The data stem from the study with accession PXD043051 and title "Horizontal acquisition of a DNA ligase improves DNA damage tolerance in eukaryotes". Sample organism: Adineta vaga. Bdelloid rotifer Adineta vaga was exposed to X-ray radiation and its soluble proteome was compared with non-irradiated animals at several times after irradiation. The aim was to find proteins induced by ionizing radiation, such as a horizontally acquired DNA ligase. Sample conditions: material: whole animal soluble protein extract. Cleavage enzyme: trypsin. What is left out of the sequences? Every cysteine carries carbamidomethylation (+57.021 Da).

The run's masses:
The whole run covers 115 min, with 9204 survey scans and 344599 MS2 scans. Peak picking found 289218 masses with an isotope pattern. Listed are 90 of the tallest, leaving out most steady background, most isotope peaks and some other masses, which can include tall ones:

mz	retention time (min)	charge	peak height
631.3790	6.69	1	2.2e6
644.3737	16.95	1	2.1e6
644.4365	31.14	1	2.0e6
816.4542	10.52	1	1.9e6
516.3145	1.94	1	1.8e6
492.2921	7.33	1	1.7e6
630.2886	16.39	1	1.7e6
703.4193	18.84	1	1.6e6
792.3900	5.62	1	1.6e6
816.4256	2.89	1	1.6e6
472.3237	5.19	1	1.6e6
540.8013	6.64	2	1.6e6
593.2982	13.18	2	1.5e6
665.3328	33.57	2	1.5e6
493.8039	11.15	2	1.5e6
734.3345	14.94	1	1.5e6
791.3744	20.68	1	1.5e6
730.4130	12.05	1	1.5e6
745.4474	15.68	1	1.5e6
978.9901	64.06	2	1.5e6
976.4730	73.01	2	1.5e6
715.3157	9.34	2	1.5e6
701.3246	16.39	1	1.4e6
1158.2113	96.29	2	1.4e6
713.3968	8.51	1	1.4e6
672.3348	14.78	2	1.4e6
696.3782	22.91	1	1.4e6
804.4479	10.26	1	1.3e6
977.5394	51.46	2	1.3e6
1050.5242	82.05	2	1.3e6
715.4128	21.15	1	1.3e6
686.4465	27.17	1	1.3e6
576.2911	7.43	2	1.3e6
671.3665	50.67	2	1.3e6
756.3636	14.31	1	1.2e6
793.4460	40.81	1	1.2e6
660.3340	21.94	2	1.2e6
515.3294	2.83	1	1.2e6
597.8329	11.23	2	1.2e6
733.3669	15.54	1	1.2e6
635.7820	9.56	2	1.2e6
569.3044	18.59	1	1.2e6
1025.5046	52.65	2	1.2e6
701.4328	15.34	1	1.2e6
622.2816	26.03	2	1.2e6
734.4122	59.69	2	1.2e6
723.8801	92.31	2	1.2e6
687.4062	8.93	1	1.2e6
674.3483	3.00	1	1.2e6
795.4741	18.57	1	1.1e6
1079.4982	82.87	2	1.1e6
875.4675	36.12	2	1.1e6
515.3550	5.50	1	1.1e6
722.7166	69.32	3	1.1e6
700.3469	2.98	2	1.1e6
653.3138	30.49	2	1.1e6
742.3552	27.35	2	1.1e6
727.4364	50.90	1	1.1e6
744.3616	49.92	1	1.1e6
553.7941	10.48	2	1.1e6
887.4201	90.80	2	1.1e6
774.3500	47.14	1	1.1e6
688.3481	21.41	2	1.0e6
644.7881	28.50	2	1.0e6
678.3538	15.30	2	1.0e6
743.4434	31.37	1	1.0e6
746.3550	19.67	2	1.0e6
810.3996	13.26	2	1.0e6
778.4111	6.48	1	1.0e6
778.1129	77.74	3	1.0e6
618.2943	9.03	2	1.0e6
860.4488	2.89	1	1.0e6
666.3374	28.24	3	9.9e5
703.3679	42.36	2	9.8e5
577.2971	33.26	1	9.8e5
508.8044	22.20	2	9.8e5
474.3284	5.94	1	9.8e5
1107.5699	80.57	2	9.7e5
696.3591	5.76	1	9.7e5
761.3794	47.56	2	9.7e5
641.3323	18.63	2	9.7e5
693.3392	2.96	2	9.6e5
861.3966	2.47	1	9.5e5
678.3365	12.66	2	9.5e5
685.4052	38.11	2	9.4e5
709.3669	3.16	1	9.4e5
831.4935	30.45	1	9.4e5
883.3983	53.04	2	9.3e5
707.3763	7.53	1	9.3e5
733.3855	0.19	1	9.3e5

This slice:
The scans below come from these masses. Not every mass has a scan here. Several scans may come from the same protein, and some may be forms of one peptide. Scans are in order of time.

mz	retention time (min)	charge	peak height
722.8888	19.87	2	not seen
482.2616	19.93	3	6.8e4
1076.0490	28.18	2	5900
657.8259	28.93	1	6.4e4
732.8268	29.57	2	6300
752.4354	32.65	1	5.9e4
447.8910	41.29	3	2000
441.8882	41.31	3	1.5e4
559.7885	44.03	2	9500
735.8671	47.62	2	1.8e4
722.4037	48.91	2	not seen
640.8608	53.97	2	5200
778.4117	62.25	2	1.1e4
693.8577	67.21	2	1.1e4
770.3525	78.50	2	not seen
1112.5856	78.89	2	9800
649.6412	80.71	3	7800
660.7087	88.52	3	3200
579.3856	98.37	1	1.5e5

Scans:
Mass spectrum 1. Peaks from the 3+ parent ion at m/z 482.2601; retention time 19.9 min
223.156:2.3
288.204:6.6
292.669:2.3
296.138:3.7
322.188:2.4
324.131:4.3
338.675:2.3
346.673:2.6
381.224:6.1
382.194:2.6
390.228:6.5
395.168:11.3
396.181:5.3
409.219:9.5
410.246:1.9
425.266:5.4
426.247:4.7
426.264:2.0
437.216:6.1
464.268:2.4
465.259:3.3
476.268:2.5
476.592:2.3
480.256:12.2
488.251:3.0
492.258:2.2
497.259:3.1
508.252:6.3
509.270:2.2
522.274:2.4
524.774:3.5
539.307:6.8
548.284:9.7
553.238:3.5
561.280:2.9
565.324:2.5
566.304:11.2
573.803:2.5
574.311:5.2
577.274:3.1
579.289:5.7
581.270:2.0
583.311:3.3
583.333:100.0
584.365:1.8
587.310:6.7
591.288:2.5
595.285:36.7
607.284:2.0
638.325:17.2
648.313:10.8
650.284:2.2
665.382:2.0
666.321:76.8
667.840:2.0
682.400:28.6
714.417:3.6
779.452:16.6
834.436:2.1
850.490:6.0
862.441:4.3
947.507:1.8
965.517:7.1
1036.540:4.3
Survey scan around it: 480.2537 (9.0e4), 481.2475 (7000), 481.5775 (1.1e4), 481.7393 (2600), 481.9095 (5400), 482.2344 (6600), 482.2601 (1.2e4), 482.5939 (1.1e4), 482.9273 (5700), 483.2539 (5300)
Interpreted peaks:
288.204,y2
425.266,y3
583.333,y5
682.400,y6
779.452,y7
390.228,y7^2
850.490,y8
965.517,y9
587.310,y11^2
409.219,b4
480.256,b5
595.285,b6
666.321,b7
382.194,b8^2
862.441,b9
579.289,b12^2
465.259,y4-17
565.324,y5-18
566.304,y5-17
381.224,y7-18^2
947.507,y9-18
577.274,b6-18
648.313,b7-18
638.325,a7
296.138,int. TGH
322.188,int. AIH
324.131,int. HAD
395.168,int. HADA
437.216,int. IHAD
492.258,int. PVTGH
Peptide: SAIHADAPVTGHIR
Probability correct: 99%
Lower-ranked matches: n/a

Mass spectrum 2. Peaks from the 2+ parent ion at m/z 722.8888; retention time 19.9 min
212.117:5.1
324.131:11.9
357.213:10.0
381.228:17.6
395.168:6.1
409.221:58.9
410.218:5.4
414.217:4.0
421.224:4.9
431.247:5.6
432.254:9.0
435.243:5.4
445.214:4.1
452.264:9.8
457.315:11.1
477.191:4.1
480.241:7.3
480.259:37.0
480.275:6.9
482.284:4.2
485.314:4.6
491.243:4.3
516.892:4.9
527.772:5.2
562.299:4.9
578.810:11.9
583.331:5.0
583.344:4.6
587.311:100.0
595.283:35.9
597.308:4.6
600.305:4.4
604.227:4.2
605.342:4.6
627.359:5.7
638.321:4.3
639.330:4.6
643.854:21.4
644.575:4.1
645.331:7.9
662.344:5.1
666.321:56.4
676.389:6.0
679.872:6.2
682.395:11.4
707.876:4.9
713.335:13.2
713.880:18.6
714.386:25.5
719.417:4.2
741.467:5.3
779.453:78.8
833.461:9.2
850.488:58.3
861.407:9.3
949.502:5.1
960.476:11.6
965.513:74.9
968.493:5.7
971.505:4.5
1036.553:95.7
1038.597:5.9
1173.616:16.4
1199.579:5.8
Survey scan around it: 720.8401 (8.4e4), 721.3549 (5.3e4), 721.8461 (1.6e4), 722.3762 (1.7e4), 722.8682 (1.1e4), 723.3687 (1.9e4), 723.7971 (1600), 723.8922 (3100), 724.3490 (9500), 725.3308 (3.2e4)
Same neutral mass as scan 1, in a different charge state and at about the same time. Recurring here: that scan's b6, b7, y5, y6, y7, y8, y9 and y11^2.
Interpreted peaks:
482.284,y4
583.331,y5
682.395,y6
779.453,y7
850.488,y8
965.513,y9
1036.553,y10
1173.616,y11
587.311,y11^2
643.854,y12^2
409.221,b4
480.259,b5
595.283,b6
666.321,b7
381.228,y7-18^2
833.461,y8-17
452.264,a5
638.321,a7
713.880,p-18^2
324.131,int. HAD
395.168,int. HADA
605.342,int. PVTGHI
714.386,p-18^2 13C
Peptide: SAIHADAPVTGHIR
Probability correct: 99%
Lower-ranked matches: n/a

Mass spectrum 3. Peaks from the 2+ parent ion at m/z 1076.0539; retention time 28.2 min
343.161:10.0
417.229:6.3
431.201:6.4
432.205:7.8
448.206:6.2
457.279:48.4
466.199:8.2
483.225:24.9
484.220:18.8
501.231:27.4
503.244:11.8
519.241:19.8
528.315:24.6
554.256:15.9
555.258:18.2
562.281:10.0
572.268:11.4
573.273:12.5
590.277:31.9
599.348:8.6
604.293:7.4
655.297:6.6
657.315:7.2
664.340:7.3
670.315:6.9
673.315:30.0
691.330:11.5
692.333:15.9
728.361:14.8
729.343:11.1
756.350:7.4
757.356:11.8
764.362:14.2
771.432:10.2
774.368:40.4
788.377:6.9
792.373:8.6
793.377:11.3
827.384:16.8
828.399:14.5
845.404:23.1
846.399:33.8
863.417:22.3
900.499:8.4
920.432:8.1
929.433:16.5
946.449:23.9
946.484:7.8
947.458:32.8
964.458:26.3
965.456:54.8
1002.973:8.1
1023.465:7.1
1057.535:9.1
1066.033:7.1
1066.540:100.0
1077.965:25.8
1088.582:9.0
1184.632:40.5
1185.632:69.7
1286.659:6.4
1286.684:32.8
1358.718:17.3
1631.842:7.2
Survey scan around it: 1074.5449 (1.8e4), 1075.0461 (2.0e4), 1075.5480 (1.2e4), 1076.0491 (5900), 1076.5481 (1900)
Interpreted peaks: no ion series assigned
Peptide: unassigned

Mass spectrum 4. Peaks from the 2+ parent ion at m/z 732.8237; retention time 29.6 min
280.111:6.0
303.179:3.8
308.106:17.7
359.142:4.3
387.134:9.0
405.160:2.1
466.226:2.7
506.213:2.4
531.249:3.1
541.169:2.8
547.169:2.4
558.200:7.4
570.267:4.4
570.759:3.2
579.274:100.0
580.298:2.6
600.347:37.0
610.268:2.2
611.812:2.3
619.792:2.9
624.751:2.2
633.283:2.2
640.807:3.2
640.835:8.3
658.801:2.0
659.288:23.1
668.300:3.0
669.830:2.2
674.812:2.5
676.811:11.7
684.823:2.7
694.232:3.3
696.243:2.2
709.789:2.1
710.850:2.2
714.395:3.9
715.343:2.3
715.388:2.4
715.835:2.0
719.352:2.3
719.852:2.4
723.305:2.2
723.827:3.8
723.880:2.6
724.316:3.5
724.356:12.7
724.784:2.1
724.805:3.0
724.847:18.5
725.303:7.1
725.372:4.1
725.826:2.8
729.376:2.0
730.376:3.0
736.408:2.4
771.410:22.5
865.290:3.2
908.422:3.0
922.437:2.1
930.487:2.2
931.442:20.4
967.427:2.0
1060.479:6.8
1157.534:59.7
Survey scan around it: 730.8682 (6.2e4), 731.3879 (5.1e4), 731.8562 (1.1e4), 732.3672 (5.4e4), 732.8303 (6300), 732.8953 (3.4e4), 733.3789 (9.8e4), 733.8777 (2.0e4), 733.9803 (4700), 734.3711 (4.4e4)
Interpreted peaks:
303.179,y2
600.347,y5
714.395,y6
771.410,y7
931.442,y8
466.226,y8^2
1060.479,y9
1157.534,y10
579.274,y10^2
659.288,y11^2
308.106,b2
405.160,b3
694.232,b5
865.290,b7
570.267,y10-18^2
570.759,y10-17^2
280.111,a2
723.827,p-18^2
724.316,p-17^2
387.134,int. CPE
558.200,int. PECGN
Peptide: FCPECGNPSLQR
Probability correct: 99%
Lower-ranked matches: n/a

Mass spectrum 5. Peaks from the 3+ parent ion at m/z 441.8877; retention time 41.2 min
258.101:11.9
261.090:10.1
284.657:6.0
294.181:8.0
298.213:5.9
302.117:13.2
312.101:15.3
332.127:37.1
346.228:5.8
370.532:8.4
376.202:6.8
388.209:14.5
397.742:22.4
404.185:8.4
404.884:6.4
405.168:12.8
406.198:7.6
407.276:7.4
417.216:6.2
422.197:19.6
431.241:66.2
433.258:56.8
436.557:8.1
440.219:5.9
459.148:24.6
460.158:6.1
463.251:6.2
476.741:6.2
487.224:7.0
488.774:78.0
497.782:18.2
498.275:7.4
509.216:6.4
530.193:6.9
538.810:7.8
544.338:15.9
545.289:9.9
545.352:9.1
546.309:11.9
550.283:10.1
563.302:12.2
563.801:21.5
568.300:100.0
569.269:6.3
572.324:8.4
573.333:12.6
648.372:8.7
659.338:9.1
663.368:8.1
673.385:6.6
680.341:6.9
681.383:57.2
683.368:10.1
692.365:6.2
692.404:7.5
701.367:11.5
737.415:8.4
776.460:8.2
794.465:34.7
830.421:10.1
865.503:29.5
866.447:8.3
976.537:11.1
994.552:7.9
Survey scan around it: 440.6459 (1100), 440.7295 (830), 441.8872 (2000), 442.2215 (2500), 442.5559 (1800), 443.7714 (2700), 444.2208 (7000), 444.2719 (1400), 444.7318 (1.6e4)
Interpreted peaks:
294.181,y2
431.241,y3
568.300,y4
284.657,y4^2
681.383,y5
794.465,y6
397.742,y6^2
865.503,y7
433.258,y7^2
994.552,y8
497.782,y8^2
563.302,y9^2
459.148,b4
530.193,b5
976.537,y8-18
488.774,y8-18^2
312.101,b3-18
302.117,a3
261.090,int. ME
298.213,int. ALI
332.127,int. MEA
388.209,int. IHH
422.197,int. HHF
Peptide: [-18.0106]-ESMEALIHHFK
Probability correct: 75%
Lower-ranked matches: something else (confidence 25%)

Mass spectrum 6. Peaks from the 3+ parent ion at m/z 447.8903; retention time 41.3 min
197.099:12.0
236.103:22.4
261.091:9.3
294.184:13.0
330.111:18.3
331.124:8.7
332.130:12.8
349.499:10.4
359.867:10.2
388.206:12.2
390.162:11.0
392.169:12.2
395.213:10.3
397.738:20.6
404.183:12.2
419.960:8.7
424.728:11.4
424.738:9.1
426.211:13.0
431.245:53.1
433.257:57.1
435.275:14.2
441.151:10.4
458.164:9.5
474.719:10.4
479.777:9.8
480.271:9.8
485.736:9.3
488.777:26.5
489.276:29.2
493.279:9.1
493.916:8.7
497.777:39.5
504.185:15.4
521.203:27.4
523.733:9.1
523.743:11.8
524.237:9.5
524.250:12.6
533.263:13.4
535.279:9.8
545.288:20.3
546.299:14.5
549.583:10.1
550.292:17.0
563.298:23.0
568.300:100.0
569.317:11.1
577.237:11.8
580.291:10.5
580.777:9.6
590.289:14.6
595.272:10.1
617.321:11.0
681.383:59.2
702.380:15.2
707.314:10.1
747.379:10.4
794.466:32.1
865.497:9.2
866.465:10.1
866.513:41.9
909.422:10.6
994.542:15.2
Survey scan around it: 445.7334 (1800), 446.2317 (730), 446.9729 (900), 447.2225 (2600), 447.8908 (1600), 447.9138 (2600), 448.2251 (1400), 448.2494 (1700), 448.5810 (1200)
Interpreted peaks:
294.184,y2
431.245,y3
568.300,y4
681.383,y5
794.466,y6
397.738,y6^2
865.497,y7
433.257,y7^2
994.542,y8
497.777,y8^2
563.298,y9^2
550.292,y4-18
424.738,y7-17^2
488.777,y8-18^2
330.111,b3-18
261.091,int. ME
332.130,int. MEA
435.275,int. ALIH
535.279,int. IHHF
489.276,y8-18^2 13C
Peptide: ESMEALIHHFK
Probability correct: 99%
Lower-ranked matches: n/a

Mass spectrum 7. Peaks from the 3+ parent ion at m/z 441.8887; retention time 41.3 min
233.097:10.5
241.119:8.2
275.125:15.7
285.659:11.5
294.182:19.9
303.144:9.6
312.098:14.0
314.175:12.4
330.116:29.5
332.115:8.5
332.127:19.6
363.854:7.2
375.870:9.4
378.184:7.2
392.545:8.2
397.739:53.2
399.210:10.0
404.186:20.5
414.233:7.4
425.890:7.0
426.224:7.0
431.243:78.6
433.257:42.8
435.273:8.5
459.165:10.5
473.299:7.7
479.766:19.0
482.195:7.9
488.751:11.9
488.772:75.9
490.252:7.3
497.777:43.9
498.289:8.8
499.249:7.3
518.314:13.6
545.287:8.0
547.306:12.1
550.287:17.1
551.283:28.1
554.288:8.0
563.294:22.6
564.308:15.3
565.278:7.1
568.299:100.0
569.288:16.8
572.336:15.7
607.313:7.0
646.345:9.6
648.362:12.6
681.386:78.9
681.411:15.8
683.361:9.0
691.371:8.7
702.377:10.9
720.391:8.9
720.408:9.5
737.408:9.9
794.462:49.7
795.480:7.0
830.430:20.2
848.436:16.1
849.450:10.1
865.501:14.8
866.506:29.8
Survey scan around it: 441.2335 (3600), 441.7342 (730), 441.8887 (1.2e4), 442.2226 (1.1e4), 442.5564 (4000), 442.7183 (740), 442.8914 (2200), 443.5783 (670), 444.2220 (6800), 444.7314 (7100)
Interpreted peaks:
294.182,y2
431.243,y3
568.299,y4
681.386,y5
794.462,y6
397.739,y6^2
865.501,y7
433.257,y7^2
497.777,y8^2
563.294,y9^2
375.870,y9^3
330.116,b3
550.287,y4-18
551.283,y4-17
488.772,y8-18^2
554.288,y9-18^2
312.098,b3-18
275.125,int. HH
332.127,int. MEA
435.273,int. ALIH
Peptide: ES[-18.0106]MEALIHHFK
Probability correct: 45%
Lower-ranked matches: E[-18.0106]SMEALIHHFK (confidence 30%); ESME[-18.0106]ALIHHFK (confidence 10%)

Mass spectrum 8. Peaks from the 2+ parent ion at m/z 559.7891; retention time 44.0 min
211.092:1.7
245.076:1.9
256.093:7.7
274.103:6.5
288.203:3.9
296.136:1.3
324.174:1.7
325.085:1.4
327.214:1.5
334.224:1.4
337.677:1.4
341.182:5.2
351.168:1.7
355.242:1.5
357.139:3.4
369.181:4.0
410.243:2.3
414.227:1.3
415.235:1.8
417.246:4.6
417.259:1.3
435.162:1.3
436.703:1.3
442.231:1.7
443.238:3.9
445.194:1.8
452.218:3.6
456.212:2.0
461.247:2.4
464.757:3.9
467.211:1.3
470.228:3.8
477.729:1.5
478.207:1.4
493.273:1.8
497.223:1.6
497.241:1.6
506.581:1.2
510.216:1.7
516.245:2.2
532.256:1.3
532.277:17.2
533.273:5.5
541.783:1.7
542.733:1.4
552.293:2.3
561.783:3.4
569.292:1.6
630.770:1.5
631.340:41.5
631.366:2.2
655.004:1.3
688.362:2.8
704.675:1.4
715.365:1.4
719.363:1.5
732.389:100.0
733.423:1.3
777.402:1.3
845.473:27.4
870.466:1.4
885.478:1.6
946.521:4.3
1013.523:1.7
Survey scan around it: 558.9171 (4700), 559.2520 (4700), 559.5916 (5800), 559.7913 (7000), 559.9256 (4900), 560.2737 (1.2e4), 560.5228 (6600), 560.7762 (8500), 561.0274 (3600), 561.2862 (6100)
Interpreted peaks:
288.203,y2
732.389,y6
845.473,y7
946.521,y8
274.103,b3
715.365,y6-17
464.757,y8-18^2
256.093,b3-18
369.181,b4-18
456.212,b5-18
245.076,int. ED
445.194,int. ISED
Peptide: GDTISEDILR
Probability correct: 85%
Lower-ranked matches: something else (confidence 15%)

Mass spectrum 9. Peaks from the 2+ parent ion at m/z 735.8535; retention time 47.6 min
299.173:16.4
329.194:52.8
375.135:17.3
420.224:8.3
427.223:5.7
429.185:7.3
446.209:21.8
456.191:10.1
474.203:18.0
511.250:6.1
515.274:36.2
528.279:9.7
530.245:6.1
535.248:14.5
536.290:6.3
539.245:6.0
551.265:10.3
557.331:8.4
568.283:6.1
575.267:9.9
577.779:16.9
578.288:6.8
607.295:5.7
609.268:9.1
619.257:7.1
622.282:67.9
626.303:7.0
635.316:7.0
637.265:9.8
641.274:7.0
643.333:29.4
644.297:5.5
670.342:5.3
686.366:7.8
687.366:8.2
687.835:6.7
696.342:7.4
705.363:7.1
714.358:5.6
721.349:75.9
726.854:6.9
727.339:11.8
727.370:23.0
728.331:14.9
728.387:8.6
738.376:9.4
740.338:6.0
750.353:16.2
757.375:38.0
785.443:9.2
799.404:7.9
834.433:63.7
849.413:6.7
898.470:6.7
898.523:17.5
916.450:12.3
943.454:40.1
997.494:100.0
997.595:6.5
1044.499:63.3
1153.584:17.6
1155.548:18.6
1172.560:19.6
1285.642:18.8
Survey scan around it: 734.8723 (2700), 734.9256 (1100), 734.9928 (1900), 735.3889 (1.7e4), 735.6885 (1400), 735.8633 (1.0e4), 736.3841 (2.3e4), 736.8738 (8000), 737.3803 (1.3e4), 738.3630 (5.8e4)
Interpreted peaks:
420.224,y4
535.248,y5
622.282,y6
721.349,y7
834.433,y8
997.494,y9
1153.584,y11
375.135,b4
474.203,b5
637.265,b6
750.353,b7
849.413,b8
568.283,y11-18^2
456.191,b5-18
619.257,b6-18
446.209,a5
609.268,a6
726.854,p-18^2
727.339,p-17^2
Peptide: GEMGVYLVSDGTSR
Probability correct: 99%
Lower-ranked matches: n/a

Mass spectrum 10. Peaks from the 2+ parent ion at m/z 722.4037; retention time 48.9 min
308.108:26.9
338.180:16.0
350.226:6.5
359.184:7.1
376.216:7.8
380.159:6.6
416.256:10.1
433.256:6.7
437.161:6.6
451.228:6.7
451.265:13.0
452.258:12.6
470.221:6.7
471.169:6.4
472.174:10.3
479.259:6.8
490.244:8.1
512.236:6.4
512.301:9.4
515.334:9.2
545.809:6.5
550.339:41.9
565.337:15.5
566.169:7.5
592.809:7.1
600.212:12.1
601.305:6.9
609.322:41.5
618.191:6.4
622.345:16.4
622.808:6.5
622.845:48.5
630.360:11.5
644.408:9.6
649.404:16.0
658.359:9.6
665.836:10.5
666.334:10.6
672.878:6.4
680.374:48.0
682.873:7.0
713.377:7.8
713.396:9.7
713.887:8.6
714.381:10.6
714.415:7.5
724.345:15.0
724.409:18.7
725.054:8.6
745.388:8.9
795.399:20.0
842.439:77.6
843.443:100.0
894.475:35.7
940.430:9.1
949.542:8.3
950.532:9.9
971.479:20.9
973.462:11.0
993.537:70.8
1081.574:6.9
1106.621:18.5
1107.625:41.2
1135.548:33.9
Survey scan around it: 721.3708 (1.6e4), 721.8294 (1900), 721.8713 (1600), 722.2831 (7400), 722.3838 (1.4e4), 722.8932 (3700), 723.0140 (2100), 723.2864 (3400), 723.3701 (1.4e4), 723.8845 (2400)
Interpreted peaks:
680.374,y6
795.399,y7
894.475,y8
993.537,y9
1106.621,y10
622.345,y11^2
672.878,y12^2
338.180,b3
451.265,b4
550.339,b5
649.404,b6
433.256,b4-18
713.396,p-18^2
713.887,p-17^2
Peptide: VTHLVVDSSAFIR
Probability correct: 99%
Lower-ranked matches: n/a
Apparently also in the isolation window: FCYEPDDVIQR/2 at m/z 721.33, with b2 308.108, b3 471.169, y4 515.334, b4 600.212, y5 630.360, y6 745.388, y7 842.439, y8 971.479

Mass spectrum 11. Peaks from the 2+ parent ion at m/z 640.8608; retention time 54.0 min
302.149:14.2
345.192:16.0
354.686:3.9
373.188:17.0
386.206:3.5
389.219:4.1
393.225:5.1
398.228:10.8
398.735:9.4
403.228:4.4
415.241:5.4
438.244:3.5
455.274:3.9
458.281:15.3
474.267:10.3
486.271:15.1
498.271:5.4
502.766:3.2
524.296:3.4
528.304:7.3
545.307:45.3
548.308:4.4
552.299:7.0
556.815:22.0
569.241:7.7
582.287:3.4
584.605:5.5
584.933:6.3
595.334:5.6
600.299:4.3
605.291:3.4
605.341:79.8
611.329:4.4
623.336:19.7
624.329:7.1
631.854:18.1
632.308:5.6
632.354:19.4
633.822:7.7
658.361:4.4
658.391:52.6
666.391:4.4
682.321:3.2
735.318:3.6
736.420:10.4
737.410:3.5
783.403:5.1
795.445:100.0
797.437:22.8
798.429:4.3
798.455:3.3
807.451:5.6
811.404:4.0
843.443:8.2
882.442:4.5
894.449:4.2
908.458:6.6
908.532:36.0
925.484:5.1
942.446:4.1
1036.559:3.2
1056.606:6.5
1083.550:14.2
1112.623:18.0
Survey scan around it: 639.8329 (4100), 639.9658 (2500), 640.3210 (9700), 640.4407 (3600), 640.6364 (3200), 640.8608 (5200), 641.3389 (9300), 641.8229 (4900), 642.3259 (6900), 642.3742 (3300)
Interpreted peaks:
403.228,y3
474.267,y4
545.307,y5
658.391,y6
795.445,y7
398.228,y7^2
908.532,y8
528.304,y9^2
1112.623,y10
556.815,y10^2
605.341,y11^2
373.188,b4
486.271,b5
623.336,b6
736.420,b7
807.451,b8
386.206,y3-17
389.219,y7-18^2
548.308,y10-17^2
345.192,a4
458.281,a5
595.334,a6
631.854,p-18^2
632.354,p-17^2
302.149,int. PGF
393.225,int. HLAA
Peptide: APGFIHLAALDR
Probability correct: 99%
Lower-ranked matches: n/a

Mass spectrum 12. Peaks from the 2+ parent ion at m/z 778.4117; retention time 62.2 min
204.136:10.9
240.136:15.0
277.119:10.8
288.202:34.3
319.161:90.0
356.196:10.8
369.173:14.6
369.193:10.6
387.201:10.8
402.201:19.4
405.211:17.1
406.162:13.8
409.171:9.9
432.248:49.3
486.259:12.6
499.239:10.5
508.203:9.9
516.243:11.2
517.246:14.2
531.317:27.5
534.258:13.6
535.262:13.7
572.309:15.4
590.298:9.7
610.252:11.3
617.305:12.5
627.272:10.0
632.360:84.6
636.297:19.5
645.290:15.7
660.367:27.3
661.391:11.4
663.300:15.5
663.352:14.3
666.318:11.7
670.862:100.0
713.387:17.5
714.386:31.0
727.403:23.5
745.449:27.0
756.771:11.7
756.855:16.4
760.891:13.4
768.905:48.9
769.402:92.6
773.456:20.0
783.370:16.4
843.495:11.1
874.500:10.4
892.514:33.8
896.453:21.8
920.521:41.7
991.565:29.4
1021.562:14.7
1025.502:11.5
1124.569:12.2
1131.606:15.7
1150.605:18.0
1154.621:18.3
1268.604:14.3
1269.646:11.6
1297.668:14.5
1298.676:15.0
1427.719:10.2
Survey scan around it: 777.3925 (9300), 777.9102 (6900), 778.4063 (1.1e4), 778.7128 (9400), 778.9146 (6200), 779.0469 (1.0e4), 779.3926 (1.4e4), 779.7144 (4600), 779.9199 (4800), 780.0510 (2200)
Interpreted peaks:
288.202,y2
660.367,y6
773.456,y7
920.521,y8
991.565,y9
1154.621,y10
1269.646,y11
1427.719,y13
402.201,b4
636.297,b6
783.370,b7
896.453,b8
1268.604,b12
769.402,p-18^2
Peptide: KTGDYAFLSAVDLR
Probability correct: 99%
Lower-ranked matches: n/a

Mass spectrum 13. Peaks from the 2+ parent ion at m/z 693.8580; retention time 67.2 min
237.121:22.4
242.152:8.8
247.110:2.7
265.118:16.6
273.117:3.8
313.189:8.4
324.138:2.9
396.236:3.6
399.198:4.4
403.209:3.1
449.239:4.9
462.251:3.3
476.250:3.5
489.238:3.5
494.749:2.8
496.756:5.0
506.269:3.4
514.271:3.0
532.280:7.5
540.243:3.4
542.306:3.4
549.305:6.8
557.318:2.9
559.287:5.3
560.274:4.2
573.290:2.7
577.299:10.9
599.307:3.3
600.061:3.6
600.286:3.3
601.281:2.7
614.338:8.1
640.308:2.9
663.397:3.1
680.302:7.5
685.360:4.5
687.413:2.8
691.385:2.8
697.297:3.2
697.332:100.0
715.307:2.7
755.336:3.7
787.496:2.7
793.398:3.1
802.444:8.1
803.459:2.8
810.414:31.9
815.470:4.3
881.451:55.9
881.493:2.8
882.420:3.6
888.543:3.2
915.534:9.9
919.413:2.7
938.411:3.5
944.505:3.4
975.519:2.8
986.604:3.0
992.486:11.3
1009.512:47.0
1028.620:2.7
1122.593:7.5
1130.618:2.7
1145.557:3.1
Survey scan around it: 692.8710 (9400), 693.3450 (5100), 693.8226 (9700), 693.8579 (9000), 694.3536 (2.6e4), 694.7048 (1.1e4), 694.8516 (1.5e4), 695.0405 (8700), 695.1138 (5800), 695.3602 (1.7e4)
Interpreted peaks:
600.286,y4
697.332,y5
810.414,y6
881.451,y7
1009.512,y8
1122.593,y9
265.118,b2
506.269,b4
577.299,b5
273.117,y2-17
680.302,y5-17
793.398,y6-17
992.486,y8-17
247.110,b2-18
489.238,b4-17
559.287,b5-18
560.274,b5-17
237.121,a2
549.305,a5
242.152,int. IQ
313.189,int. IQA
476.250,int. YIQA
Peptide: TYIQALPYFDR
Probability correct: 99%
Lower-ranked matches: n/a

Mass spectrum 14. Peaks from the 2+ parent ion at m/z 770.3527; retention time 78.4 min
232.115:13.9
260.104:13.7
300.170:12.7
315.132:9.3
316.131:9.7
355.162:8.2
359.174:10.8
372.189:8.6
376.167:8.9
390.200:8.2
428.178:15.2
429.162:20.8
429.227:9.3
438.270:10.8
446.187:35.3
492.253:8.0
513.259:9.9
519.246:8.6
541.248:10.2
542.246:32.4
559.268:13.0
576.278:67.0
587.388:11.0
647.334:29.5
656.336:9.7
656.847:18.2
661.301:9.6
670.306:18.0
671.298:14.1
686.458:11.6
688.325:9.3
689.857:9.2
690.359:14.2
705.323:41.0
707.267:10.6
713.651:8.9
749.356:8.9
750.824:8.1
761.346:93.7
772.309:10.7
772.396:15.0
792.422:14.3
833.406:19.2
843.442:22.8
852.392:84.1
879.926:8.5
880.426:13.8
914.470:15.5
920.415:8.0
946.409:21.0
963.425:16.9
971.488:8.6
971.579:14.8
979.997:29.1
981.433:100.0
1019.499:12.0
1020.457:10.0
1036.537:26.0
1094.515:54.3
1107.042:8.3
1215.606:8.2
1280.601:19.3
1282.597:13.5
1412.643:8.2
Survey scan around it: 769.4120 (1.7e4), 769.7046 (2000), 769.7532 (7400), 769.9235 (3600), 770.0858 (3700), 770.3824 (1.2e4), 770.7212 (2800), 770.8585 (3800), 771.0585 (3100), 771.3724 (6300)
Interpreted peaks:
390.200,y3
576.278,y4
705.323,y5
852.392,y6
981.433,y7
1094.515,y8
1280.601,y9
260.104,b2
446.187,b3
559.268,b4
688.325,b5
372.189,y3-18
963.425,y7-18
428.178,b3-18
429.162,b3-17
542.246,b4-17
670.306,b5-18
671.298,b5-17
946.409,b7-18
232.115,a2
761.346,p-18^2
300.170,int. WI
316.131,int. EW
519.246,int. IEFE
Peptide: QMWIEFEWENK
Probability correct: 99%
Lower-ranked matches: n/a

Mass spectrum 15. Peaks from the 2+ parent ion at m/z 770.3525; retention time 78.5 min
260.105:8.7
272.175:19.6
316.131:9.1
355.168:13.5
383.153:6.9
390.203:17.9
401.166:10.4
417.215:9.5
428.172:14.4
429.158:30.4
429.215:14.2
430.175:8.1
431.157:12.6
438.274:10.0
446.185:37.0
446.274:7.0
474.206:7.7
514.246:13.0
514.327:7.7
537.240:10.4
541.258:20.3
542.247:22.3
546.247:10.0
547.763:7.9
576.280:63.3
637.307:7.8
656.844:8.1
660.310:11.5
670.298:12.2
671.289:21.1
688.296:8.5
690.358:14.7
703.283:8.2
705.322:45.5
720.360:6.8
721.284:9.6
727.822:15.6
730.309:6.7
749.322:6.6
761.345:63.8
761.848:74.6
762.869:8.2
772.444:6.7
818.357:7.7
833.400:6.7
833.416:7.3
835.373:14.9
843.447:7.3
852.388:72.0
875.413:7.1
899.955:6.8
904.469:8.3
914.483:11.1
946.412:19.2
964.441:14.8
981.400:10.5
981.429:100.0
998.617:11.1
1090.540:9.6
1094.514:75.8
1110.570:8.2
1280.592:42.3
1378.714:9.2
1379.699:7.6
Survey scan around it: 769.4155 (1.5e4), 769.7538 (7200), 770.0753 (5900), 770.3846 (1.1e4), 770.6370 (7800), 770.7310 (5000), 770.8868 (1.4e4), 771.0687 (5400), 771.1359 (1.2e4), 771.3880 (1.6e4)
The same precursor as scan 14 and at about the same time. Recurring here: scan 14's b3, y3, y4, y5, y6, y7, y8 and y9.
Interpreted peaks:
390.203,y3
576.280,y4
705.322,y5
852.388,y6
981.429,y7
1094.514,y8
547.763,y8^2
1280.592,y9
260.105,b2
446.185,b3
835.373,b6
964.441,b7
688.296,y5-17
428.172,b3-18
429.158,b3-17
541.258,b4-18
542.247,b4-17
670.298,b5-18
671.289,b5-17
818.357,b6-17
946.412,b7-18
761.345,p-18^2
761.848,p-17^2
316.131,int. EW
429.215,int. WIE
430.175,int. WEN
Peptide: QMWIEFEWENK
Probability correct: 99%
Lower-ranked matches: n/a

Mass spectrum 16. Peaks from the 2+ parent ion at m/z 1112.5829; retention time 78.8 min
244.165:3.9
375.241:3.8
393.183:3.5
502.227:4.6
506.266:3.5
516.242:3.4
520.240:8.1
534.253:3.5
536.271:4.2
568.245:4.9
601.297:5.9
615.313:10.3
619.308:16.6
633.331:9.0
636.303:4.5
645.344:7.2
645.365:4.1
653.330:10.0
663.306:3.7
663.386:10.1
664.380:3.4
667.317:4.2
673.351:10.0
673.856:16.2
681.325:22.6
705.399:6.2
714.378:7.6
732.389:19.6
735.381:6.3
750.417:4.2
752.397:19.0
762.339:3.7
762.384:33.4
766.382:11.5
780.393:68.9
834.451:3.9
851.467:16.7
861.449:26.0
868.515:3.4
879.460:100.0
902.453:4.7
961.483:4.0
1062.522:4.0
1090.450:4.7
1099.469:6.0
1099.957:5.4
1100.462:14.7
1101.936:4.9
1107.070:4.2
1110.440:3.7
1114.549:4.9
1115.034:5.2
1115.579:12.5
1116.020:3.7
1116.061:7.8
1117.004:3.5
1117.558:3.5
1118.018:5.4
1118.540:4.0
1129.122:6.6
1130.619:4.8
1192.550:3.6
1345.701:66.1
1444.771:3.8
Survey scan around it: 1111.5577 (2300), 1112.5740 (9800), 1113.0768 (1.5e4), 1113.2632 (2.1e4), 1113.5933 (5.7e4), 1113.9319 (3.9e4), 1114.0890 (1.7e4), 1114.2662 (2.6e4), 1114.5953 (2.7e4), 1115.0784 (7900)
Interpreted peaks:
244.165,y2
1345.701,y13
673.351,y13^2
1444.771,y14
534.253,b5
681.325,b6
780.393,b7
879.460,b8
714.378,y14-17^2
516.242,b5-18
762.384,b7-18
861.449,b8-18
653.330,a6
752.397,a7
851.467,a8
520.240,int. PGTTY
673.856,y13^2 13C
Peptide: LFSEGFVVPPGTTYTAIEAPK
Probability correct: 90%
Lower-ranked matches: n/a

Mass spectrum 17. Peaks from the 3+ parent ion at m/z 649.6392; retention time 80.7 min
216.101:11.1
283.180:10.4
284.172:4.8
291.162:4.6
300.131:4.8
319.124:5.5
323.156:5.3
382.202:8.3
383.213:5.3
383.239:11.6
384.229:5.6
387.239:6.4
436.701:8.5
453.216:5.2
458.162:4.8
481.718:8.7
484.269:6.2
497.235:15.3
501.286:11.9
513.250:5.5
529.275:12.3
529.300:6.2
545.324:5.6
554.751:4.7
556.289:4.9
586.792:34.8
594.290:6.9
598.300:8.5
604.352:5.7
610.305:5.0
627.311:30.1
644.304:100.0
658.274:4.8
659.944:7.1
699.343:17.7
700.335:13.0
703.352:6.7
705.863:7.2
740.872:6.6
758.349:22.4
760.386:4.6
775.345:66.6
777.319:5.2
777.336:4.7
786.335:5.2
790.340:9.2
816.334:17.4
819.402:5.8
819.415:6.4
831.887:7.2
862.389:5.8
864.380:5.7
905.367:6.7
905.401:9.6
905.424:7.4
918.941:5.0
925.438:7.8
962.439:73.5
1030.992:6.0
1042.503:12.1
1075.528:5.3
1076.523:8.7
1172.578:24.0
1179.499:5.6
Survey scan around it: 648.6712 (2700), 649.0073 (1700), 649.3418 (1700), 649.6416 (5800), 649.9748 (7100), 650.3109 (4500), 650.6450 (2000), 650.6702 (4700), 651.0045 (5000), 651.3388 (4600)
Interpreted peaks:
284.172,y2
383.239,y3
627.311,y5
758.349,y6
905.424,y7
453.216,y7^2
962.439,y8
481.718,y8^2
1075.528,y9
1172.578,y10
586.792,y10^2
925.438,y17^2
529.275,b6
644.304,b7
775.345,b8
1042.503,b11
501.286,a6
Peptide: PGGVAFDMPLGFMEDVHK
Probability correct: 99%
Lower-ranked matches: n/a

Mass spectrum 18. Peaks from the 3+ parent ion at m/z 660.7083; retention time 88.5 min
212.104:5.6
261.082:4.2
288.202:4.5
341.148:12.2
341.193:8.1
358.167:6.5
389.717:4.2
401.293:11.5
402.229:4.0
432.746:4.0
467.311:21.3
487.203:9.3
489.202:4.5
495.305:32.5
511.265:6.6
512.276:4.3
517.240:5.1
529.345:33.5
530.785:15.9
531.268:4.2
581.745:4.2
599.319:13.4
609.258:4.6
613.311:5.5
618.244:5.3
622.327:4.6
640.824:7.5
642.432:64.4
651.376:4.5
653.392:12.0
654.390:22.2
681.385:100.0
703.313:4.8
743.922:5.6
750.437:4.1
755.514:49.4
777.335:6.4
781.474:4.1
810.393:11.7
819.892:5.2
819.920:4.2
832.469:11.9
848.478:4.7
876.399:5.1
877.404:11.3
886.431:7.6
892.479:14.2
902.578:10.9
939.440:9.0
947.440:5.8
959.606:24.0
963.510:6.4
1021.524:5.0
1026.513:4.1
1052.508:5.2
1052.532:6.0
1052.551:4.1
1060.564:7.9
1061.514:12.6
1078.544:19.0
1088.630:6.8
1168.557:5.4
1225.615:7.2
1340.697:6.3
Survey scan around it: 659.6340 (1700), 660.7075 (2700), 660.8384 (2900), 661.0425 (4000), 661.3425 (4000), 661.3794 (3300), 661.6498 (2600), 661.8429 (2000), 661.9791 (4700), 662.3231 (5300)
Interpreted peaks:
288.202,y2
401.293,y3
529.345,y4
642.432,y5
755.514,y6
902.578,y7
959.606,y8
495.305,b4
681.385,b5
341.193,b5^2
389.717,b6^2
892.479,b7
1021.524,b8
511.265,b8^2
1078.544,b9
1225.615,b10
613.311,b10^2
1061.514,b9-17
531.268,b9-17^2
467.311,a4
653.392,a5
212.104,int. PN
341.148,int. PNE
Peptide: RPQIWPNEGFLLQLIR
Probability correct: 99%
Lower-ranked matches: n/a

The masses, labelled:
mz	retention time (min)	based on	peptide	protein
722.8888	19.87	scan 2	SAIHADAPVTGHIR	Coatomer subunit beta (A0A814PYV2)
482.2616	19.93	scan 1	SAIHADAPVTGHIR	Coatomer subunit beta (A0A814PYV2)
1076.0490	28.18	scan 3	no label	-
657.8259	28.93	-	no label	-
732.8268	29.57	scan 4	FCPECGNPSLQR	Uncharacterized protein (A0A813RZD7)
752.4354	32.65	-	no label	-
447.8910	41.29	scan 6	ESMEALIHHFK	Complex I-49kD (A0A813MV26)
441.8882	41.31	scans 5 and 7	[-18.0106]-ESMEALIHHFK (uncertain)	Complex I-49kD (A0A813MV26), if the peptide is right
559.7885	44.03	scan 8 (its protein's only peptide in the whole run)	GDTISEDILR	SecA family profile domain-containing protein (A0A814UY03) (rests on one peptide)
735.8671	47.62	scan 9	GEMGVYLVSDGTSR	Complex I-49kD (A0A813MV26)
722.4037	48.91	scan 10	VTHLVVDSSAFIR	Uncharacterized protein (A0A813RZD7)
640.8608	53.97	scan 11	APGFIHLAALDR	Complex I-49kD (A0A813MV26)
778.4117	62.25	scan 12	KTGDYAFLSAVDLR	Uncharacterized protein (A0A813RZD7)
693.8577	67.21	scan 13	TYIQALPYFDR	Complex I-49kD (A0A813MV26)
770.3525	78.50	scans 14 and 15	QMWIEFEWENK	Coatomer subunit beta (A0A814PYV2)
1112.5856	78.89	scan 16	LFSEGFVVPPGTTYTAIEAPK	Complex I-49kD (A0A813MV26)
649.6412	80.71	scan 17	PGGVAFDMPLGFMEDVHK	Complex I-49kD (A0A813MV26)
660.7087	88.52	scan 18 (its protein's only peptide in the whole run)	RPQIWPNEGFLLQLIR	protein-tyrosine-phosphatase (A0A814TMM7) (rests on one peptide)
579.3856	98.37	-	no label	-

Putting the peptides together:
- Scans 1, 2, 14 and 15: 2 peptides of Coatomer subunit beta (EDS130_LOCUS20576, A0A814PYV2, Adineta ricciae). These scans cover residues 858-868 and 930-943 of its 975 residues.
- Scans 4, 10 and 12: 3 peptides of Uncharacterized protein (EDS130_LOCUS4194, A0A813RZD7, Adineta ricciae). These scans cover residues 439-451, 507-520 and 727-738 of its 1002 residues.
- Scans 6, 7, 9, 11, 13, 16 and 17: 6 peptides of Complex I-49kD (EDS130_LOCUS837, A0A813MV26, Adineta ricciae). These scans cover residues 139-149, 240-257, 384-429 and 437-448 of its 474 residues. Scan 5 may belong here too.